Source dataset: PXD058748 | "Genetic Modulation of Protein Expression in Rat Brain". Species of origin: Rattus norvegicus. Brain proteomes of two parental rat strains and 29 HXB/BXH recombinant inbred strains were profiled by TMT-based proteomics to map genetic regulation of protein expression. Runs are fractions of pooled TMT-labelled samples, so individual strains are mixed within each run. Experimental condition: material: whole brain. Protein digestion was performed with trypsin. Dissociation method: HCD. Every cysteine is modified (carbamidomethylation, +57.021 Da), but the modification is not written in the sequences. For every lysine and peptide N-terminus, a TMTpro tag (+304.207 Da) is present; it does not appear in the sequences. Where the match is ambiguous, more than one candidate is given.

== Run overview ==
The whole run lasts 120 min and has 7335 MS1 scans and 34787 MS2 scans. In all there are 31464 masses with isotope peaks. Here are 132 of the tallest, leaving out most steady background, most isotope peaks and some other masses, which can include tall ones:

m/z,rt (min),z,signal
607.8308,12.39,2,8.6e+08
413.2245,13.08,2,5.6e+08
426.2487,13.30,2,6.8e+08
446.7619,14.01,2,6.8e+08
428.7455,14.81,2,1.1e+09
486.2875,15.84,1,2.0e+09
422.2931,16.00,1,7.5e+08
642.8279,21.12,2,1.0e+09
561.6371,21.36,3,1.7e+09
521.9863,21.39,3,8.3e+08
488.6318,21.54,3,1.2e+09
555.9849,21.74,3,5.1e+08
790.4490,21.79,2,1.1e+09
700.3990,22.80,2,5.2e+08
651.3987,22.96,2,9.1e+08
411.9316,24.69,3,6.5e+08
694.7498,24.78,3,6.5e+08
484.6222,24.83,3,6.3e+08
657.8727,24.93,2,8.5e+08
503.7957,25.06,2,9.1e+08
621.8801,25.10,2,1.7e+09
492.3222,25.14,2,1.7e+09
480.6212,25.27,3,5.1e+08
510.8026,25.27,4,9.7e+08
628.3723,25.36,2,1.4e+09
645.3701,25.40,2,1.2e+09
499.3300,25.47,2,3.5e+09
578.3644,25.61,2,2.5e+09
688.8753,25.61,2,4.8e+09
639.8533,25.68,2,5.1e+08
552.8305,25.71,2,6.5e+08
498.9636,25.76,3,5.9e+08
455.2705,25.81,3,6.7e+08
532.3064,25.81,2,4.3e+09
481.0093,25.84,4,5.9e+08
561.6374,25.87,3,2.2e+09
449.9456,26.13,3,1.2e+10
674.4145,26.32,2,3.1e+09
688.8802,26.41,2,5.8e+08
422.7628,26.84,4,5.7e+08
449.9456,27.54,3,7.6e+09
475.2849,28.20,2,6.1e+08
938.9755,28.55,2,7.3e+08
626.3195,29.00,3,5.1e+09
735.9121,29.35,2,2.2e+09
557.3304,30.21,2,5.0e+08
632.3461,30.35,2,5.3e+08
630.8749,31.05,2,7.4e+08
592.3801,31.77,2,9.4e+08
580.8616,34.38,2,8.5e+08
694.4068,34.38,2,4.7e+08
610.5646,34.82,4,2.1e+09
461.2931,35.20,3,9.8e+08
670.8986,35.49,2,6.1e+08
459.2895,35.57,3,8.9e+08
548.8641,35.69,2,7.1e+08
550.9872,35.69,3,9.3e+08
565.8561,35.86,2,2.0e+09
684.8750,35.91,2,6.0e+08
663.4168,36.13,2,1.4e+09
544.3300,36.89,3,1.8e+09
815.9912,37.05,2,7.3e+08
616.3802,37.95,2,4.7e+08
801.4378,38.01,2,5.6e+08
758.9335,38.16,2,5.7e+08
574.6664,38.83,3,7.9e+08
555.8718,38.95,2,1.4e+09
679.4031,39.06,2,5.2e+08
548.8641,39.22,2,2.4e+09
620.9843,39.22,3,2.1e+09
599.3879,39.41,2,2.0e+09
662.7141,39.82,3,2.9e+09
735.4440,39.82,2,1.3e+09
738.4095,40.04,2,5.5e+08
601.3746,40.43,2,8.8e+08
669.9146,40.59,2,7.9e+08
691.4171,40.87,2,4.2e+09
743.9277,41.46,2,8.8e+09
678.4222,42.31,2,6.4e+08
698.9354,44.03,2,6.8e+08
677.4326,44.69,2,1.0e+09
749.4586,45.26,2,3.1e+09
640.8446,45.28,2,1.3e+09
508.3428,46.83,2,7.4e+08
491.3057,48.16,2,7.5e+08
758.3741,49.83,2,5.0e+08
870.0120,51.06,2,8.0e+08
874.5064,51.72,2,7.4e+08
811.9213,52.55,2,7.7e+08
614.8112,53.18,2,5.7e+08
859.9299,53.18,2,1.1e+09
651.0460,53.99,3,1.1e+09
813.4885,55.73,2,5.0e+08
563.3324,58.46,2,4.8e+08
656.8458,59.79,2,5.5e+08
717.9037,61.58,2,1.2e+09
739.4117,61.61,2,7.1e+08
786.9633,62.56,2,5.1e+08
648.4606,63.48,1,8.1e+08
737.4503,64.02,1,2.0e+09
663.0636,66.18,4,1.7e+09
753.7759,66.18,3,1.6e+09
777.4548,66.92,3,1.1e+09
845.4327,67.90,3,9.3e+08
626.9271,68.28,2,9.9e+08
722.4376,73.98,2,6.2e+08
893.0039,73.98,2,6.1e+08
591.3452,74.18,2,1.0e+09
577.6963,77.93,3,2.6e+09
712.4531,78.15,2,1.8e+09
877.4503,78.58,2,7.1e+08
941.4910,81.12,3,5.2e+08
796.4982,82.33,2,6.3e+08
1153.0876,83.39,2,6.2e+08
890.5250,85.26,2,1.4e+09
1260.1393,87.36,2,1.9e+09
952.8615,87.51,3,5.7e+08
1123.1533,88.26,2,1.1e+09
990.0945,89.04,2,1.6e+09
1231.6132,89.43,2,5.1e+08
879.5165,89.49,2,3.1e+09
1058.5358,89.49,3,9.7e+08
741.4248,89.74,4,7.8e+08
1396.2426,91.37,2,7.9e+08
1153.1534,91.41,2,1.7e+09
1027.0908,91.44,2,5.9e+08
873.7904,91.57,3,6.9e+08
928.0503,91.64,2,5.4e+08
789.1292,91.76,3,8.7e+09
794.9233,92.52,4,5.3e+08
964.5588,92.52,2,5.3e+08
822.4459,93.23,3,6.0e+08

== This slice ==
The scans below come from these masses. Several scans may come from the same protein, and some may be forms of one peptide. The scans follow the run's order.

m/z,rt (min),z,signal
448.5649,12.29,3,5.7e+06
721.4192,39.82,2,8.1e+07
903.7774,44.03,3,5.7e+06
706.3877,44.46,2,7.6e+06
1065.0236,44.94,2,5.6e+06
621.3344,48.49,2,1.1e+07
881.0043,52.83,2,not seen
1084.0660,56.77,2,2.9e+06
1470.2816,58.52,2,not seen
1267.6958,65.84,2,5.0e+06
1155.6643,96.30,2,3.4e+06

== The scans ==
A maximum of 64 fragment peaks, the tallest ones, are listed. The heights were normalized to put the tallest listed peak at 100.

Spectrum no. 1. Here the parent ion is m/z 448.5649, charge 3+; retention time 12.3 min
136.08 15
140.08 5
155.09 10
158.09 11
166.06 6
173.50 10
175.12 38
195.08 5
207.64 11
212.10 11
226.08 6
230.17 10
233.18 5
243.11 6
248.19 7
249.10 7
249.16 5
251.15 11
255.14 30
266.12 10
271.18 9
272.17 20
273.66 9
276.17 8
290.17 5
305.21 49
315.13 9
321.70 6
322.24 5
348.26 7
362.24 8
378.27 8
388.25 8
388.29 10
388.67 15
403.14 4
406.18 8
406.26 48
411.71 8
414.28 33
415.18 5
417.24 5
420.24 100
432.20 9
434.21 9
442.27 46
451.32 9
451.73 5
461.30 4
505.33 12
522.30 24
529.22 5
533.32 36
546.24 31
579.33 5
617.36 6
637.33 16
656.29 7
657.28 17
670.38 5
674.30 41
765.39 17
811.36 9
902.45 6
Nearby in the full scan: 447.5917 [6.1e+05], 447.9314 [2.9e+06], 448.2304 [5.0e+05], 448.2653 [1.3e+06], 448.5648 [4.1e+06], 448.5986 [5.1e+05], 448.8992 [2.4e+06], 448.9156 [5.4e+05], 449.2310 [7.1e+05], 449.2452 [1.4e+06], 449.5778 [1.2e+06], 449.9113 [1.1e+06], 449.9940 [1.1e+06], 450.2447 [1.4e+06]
Interpretation: DLHQNCPR
Confidence: near certain, 99%
Other candidates: n/a
Source protein: Protein-lysine N-trimethyltransferase SMYD5 (Smyd5, D3ZII8)
Peak annotations: y(1) 175.12, y(2) 272.17, y(3) 432.20, y(4) 546.24, y(5) 674.30, y(6) 811.36, y(6)^2 406.18, b(1) 420.24, b(2) 533.32, b(3) 670.38, y(1)-NH3 158.09, y(2)-NH3 255.14, y(3)-NH3 415.18, y(4)-NH3 529.22, y(5)-NH3 657.28, a(2) 505.33, internal QN 243.11, internal LH 251.15, internal HQ 266.12, internal QNC 403.14, intact tag 305.21

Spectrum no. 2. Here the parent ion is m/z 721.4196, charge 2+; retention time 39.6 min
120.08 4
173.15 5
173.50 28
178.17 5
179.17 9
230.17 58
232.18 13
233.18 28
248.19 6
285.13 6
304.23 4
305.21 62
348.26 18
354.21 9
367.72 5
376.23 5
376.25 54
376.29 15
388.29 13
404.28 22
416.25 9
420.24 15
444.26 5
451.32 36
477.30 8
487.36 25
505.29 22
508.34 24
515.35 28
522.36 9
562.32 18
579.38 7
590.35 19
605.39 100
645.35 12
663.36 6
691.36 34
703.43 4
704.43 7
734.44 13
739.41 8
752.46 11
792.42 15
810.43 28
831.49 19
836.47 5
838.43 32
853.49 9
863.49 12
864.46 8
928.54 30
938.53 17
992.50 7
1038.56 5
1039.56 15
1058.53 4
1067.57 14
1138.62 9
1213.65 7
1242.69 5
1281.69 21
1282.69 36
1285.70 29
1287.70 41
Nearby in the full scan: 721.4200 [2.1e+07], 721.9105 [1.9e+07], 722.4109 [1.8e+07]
Interpretation: VGELCAGK
Confidence: very likely, 90%
Other candidates: n/a
Source protein: Vinculin (Vcl, P85972)
Peak annotations: y(1) 451.32, y(2) 508.34, y(3) 579.38, y(4) 739.41, y(7) 1038.56, b(1) 404.28, b(3) 590.35, b(4) 703.43, a(1) 376.29, intact tag 305.21

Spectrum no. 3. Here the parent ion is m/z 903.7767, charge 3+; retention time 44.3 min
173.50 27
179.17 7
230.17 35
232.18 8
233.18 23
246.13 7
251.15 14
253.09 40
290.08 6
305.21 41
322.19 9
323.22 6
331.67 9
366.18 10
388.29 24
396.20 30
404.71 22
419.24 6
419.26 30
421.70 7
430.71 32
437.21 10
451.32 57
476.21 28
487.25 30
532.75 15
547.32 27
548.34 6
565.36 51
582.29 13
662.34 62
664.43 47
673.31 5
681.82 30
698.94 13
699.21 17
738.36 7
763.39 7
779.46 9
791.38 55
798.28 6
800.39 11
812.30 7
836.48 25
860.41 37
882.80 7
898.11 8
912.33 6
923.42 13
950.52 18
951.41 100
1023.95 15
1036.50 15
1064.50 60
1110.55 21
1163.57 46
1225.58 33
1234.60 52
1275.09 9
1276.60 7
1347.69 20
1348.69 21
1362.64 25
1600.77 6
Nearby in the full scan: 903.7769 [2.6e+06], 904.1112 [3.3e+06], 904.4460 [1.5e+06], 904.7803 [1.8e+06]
Interpretation: NQDECIVALHDCNGDVNK
Confidence: near certain, 99%
Other candidates: n/a
Source protein: Ubiquitin-associated protein 2 (Ubap2, A0A0G2JYI7)
Peak annotations: y(1) 451.32, y(2) 565.36, y(3) 664.43, y(4) 779.46, y(5) 836.48, y(6) 950.52, y(7) 1110.55, y(8) 1225.58, y(9) 1362.64, y(9)^2 681.82, y(10)^2 738.36, b(1) 419.26, b(2) 547.32, b(3) 662.34, b(4) 791.38, b(5) 951.41, b(6) 1064.50, b(7) 1163.57, b(8) 1234.60, b(9) 1347.69, b(11)^2 800.39, y(2)-NH3 548.34, y(9)-NH3^2 673.31, a(4) 763.39, a(5) 923.42, a(6) 1036.50, prec-NH3^3 898.11, internal LH 251.15, internal HD 253.09, internal EC 290.08, internal ALH 322.19, internal LHD 366.18, internal ALHD 437.21, intact tag 305.21, b(9) M+1 1348.69

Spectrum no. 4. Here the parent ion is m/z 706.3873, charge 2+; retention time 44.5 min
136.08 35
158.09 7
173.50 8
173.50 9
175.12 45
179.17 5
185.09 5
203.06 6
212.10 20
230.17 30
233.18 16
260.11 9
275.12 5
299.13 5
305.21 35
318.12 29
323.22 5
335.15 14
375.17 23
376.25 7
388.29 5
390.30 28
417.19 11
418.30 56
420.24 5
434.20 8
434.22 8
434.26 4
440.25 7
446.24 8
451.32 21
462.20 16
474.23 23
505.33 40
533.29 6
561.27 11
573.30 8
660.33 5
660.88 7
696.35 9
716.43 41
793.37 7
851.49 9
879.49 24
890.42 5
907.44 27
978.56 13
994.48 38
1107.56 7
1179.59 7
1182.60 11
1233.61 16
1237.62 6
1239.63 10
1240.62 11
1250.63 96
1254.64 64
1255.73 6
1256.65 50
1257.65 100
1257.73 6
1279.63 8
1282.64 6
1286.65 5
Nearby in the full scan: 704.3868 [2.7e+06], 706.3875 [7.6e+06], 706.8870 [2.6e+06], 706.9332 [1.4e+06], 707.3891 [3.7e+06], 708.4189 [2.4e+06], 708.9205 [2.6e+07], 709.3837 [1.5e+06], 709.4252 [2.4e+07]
Interpretation: LSPNYVVCR
Confidence: near certain, 99%
Other candidates: n/a
Source protein: Carbonic anhydrase-related protein (Ca8, Q5PPN4)
Peak annotations: y(1) 175.12, y(2) 335.15, y(3) 434.22, y(4) 533.29, y(5) 696.35, y(7) 907.44, y(8) 994.48, b(1) 418.30, b(2) 505.33, b(4) 716.43, b(5) 879.49, b(6) 978.56, y(1)-NH3 158.09, y(2)-NH3 318.12, y(3)-NH3 417.19, y(6)-NH3 793.37, y(7)-NH3 890.42, a(1) 390.30, a(5) 851.49, internal SPN 299.13, internal PNY 375.17, internal SPNY 462.20, internal PNYV 474.23, internal PNYVV 573.30, immonium Y 136.08, intact tag 305.21

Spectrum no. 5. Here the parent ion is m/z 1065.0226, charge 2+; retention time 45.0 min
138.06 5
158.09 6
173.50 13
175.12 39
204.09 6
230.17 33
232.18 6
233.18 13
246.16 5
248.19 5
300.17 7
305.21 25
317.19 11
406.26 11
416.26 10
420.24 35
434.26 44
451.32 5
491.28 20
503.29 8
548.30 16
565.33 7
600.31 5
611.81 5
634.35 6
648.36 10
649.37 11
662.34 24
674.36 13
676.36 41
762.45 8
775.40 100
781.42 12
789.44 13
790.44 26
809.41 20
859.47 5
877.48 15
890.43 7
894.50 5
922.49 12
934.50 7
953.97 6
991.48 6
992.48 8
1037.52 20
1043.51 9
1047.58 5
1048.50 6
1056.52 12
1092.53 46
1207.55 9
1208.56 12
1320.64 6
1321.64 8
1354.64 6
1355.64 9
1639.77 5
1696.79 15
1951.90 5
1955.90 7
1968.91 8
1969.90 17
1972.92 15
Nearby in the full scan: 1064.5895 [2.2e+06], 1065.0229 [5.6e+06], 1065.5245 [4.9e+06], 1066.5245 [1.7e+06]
Interpretation: EGGNFLDTTDTGNSVAAR
Confidence: near certain, 99%
Other candidates: n/a
Source protein: Probable tRNA methyltransferase 9B (Trmt9b, A6IVK2)
Peak annotations: y(1) 175.12, y(2) 246.16, y(3) 317.19, y(4) 416.26, y(5) 503.29, y(7) 674.36, y(8) 775.40, y(9) 890.43, y(10) 991.48, y(11) 1092.53, y(12) 1207.55, y(13) 1320.64, b(1) 434.26, b(2) 491.28, b(3) 548.30, b(4) 662.34, b(5) 809.41, b(6) 922.49, b(7) 1037.52, b(10) 1354.64, y(1)-NH3 158.09, y(3)-NH3 300.17, y(6)-NH3 600.31, a(1) 406.26, a(4) 634.35, a(5) 781.42, a(6) 894.50, prec-NH3^2 1056.52, intact tag 305.21, y(10) M+1 992.48, y(12) M+1 1208.56, y(13) M+1 1321.64, b(10) M+1 1355.64

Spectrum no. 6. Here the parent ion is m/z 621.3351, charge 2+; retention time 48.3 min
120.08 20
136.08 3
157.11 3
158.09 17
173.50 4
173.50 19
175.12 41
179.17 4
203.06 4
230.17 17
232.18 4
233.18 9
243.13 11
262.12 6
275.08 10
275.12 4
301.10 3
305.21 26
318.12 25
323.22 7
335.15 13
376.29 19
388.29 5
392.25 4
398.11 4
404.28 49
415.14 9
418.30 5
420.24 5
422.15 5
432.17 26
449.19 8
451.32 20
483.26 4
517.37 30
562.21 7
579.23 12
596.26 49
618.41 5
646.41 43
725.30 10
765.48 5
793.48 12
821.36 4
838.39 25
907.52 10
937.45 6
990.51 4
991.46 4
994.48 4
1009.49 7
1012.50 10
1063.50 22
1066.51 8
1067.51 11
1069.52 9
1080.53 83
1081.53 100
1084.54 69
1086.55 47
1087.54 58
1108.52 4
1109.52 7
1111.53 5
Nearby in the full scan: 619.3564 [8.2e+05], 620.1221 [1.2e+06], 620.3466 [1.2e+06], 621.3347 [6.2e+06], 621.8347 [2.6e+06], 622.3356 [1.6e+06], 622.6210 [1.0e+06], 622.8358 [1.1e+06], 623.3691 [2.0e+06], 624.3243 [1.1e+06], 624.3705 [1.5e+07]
Interpretation: VLEFNCR
Confidence: near certain, 99%
Other candidates: n/a
Source protein: Trifunctional purine biosynthetic protein adenosine-3 (Gart, A6JLG8)
Peak annotations: y(1) 175.12, y(2) 335.15, y(3) 449.19, y(4) 596.26, y(5) 725.30, y(6) 838.39, b(1) 404.28, b(2) 517.37, b(3) 646.41, b(4) 793.48, b(5) 907.52, y(1)-H2O 157.11, y(1)-NH3 158.09, y(2)-NH3 318.12, y(3)-NH3 432.17, y(4)-NH3 579.23, y(6)-NH3 821.36, a(1) 376.29, a(3) 618.41, a(4) 765.48, internal FNC 422.15, immonium F 120.08, intact tag 305.21

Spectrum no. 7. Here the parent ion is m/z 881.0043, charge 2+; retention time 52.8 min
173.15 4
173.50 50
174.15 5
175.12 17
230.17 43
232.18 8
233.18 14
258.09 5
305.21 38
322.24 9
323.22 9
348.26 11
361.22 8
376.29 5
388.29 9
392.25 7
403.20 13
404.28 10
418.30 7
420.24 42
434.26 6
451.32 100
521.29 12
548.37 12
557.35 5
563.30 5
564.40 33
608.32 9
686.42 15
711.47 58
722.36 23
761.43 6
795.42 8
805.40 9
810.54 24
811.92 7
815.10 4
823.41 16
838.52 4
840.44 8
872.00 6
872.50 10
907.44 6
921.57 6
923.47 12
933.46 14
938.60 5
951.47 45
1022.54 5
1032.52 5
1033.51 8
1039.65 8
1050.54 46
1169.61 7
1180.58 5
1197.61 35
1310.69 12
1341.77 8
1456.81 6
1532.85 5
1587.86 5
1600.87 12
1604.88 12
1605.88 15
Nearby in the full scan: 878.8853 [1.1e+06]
Interpretation: DTSNTQVFLK
Confidence: near certain, 99%
Other candidates: n/a
Source protein: RCG64222 (rCG_64222, A6KDK1)
Peak annotations: y(1) 451.32, y(2) 564.40, y(3) 711.47, y(4) 810.54, y(5) 938.60, y(6) 1039.65, y(9) 1341.77, b(1) 420.24, b(2) 521.29, b(3) 608.32, b(4) 722.36, b(5) 823.41, b(6) 951.47, b(7) 1050.54, b(8) 1197.61, b(9) 1310.69, y(5)-NH3 921.57, b(5)-H2O 805.40, b(6)-H2O 933.46, b(7)-H2O 1032.52, b(7)-NH3 1033.51, b(8)-NH3 1180.58, a(1) 392.25, a(5) 795.42, a(6) 923.47, a(7) 1022.54, a(8) 1169.61, prec-H2O^2 872.00, prec-NH3^2 872.50, intact tag 305.21

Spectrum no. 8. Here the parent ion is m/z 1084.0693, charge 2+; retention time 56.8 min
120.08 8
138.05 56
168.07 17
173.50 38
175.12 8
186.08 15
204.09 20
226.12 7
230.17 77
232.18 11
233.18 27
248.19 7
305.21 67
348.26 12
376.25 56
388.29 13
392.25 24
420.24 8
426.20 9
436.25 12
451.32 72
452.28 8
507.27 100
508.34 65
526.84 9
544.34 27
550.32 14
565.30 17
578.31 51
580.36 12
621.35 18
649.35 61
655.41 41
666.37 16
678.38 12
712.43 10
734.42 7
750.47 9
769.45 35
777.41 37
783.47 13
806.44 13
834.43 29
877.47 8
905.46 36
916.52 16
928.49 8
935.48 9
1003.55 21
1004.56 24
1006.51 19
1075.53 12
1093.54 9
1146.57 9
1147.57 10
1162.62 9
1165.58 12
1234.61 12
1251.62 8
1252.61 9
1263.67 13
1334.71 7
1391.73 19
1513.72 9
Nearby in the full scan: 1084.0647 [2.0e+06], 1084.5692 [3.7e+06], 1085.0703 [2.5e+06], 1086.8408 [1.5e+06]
Interpretation: SDAAQGATSASFNFGK
Confidence: near certain, 99%
Other candidates: n/a
Source protein: Nuclear pore complex protein Nup50 (Nup50, O08587)
Peak annotations: y(1) 451.32, y(2) 508.34, y(3) 655.41, y(4) 769.45, y(5) 916.52, y(6) 1003.55, b(1) 392.25, b(2) 507.27, b(3) 578.31, b(4) 649.35, b(5) 777.41, b(6) 834.43, b(7) 905.46, b(8) 1006.51, b(9) 1093.54, b(11) 1251.62, b(10)-H2O 1146.57, a(3) 550.32, a(4) 621.35, a(7) 877.47, immonium F 120.08, intact tag 305.21, y(6) M+1 1004.56, b(10)-H2O M+1 1147.57, b(11) M+1 1252.61

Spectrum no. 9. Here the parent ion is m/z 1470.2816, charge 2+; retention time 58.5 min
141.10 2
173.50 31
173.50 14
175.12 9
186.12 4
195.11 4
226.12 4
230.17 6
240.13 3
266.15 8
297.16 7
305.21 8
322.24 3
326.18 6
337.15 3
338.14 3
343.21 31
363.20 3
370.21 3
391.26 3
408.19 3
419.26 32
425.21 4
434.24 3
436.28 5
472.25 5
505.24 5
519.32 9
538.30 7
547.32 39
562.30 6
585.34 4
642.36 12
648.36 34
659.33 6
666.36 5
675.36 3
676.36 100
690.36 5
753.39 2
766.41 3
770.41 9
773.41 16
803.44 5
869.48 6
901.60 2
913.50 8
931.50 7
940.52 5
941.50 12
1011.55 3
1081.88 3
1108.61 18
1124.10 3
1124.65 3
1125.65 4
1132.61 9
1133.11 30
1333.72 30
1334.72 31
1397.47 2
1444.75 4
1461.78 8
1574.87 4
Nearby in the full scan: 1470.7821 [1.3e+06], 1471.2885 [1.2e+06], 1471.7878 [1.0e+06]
Interpretation: NQEPPAPAQQLQPQPAAVQGLEPAR
Confidence: near certain, 99%
Other candidates: n/a
Source protein: Putative divalent cation/proton antiporter TMEM165 (Tmem165, Q4V899)
Peak annotations: y(1) 175.12, y(3) 343.21, y(4) 472.25, y(5) 585.34, y(6) 642.36, y(7) 770.41, y(8) 869.48, y(9) 940.52, y(10) 1011.55, y(11) 1108.61, y(13) 1333.72, y(14) 1461.78, y(15) 1574.87, y(22)^2 1132.61, b(1) 419.26, b(2) 547.32, b(3) 676.36, b(4) 773.41, b(6) 941.50, y(3)-NH3 326.18, y(7)-NH3 753.39, y(14)-NH3 1444.75, y(22)-NH3^2 1124.10, b(3)-NH3 659.33, a(1) 391.26, a(2) 519.32, a(3) 648.36, a(6) 913.50, internal PP 195.11, internal QP 226.12, internal APA 240.13, internal PPA 266.15, internal PAQ 297.16, internal PPAP 363.20, internal QQL 370.21, internal PAQQ 425.21, internal PPAPA 434.24, internal PAQQL 538.30, internal PPAPAQ 562.30, internal PAQQLQ 666.36, intact tag 305.21, y(13) M+1 1334.72

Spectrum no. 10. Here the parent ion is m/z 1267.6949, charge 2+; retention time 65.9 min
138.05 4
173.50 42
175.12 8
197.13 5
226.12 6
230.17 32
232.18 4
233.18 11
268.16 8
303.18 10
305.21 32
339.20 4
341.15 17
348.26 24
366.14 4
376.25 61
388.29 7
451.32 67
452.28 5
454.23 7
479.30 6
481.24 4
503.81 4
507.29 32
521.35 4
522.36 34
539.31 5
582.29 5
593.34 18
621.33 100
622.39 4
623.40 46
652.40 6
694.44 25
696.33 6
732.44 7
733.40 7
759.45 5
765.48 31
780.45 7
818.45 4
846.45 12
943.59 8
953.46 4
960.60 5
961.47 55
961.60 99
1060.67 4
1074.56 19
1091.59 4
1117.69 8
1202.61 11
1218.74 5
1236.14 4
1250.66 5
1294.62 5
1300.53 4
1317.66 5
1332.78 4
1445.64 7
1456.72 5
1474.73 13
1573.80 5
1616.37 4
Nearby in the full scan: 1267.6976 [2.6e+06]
Interpretation: AMNPQDLQNTGVPVAATAK
Confidence: near certain, 99%
Other candidates: n/a
Source protein: Rab3 GTPase-activating protein non-catalytic subunit (Rab3gap2, Q5U1Z0)
Peak annotations: y(1) 451.32, y(2) 522.36, y(3) 623.40, y(4) 694.44, y(5) 765.48, y(7) 961.60, y(8) 1060.67, y(9) 1117.69, y(10) 1218.74, y(11) 1332.78, b(1) 376.25, b(2) 507.29, b(3) 621.33, b(5) 846.45, b(6) 961.47, b(7) 1074.56, b(8) 1202.61, b(11) 1474.73, b(12) 1573.80, y(7)-H2O 943.59, b(11)-H2O 1456.72, a(1) 348.26, a(2) 479.30, a(3) 593.34, a(5) 818.45, internal VP 197.13, internal PQ 226.12, internal PVA 268.16, internal PVAA 339.20, internal PQD 341.15, internal PQDL 454.23, internal PQDLQ 582.29, internal PQDLQN 696.33, intact tag 305.21

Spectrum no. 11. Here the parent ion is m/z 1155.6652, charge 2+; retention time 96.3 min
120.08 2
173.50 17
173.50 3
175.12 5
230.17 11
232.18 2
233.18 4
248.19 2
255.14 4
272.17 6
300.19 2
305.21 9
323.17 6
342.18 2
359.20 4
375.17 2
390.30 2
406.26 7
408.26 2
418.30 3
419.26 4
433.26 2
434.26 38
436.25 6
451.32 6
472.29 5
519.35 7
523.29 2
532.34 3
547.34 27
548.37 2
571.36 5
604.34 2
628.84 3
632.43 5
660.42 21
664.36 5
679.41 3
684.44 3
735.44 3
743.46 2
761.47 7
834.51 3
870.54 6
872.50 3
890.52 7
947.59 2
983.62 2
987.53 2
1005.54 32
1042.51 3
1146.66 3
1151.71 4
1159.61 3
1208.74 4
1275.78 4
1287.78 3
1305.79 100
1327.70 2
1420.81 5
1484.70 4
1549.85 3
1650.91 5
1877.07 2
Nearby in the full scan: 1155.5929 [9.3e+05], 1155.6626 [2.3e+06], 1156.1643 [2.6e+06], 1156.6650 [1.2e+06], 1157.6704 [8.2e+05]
Interpretation: ELLTEDPGPAISVLVLSPR
Confidence: near certain, 99%
Other candidates: n/a
Source protein: Cullin-9 (Cul9, A0A0G2K652)
Peak annotations: y(1) 175.12, y(2) 272.17, y(3) 359.20, y(4) 472.29, y(5) 571.36, y(6) 684.44, y(8) 870.54, y(9) 983.62, y(11) 1151.71, y(12) 1208.74, y(13) 1305.79, y(14) 1420.81, y(15) 1549.85, y(16) 1650.91, y(18) 1877.07, b(1) 434.26, b(2) 547.34, b(3) 660.42, b(4) 761.47, b(5) 890.52, b(6) 1005.54, b(8) 1159.61, b(10) 1327.70, y(2)-NH3 255.14, y(3)-NH3 342.18, y(13)-H2O 1287.78, b(4)-H2O 743.46, b(5)-H2O 872.50, b(6)-H2O 987.53, a(1) 406.26, a(2) 519.35, a(3) 632.43, prec-H2O^2 1146.66, internal ISV 300.19, internal PGPA 323.17, internal PGPAI 436.25, internal PGPAIS 523.29, intact tag 305.21

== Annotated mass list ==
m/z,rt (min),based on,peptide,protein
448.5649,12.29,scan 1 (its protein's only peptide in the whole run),DLHQNCPR,Smyd5 (rests on one peptide)
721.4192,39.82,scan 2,VGELCAGK,Vcl
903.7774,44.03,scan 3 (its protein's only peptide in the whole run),NQDECIVALHDCNGDVNK,Ubap2 (rests on one peptide)
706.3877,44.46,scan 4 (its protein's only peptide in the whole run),LSPNYVVCR,Ca8 (rests on one peptide)
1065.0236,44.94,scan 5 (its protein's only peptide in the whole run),EGGNFLDTTDTGNSVAAR,Trmt9b (rests on one peptide)
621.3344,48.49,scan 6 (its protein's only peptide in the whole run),VLEFNCR,Gart (rests on one peptide)
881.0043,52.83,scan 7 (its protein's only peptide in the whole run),DTSNTQVFLK,RCG64222 (A6KDK1) (rests on one peptide)
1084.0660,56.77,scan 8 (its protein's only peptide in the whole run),SDAAQGATSASFNFGK,Nup50 (rests on one peptide)
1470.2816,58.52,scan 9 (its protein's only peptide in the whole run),NQEPPAPAQQLQPQPAAVQGLEPAR,Tmem165 (rests on one peptide)
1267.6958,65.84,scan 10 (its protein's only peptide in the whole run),AMNPQDLQNTGVPVAATAK,Rab3gap2 (rests on one peptide)
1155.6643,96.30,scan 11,ELLTEDPGPAISVLVLSPR,Cul9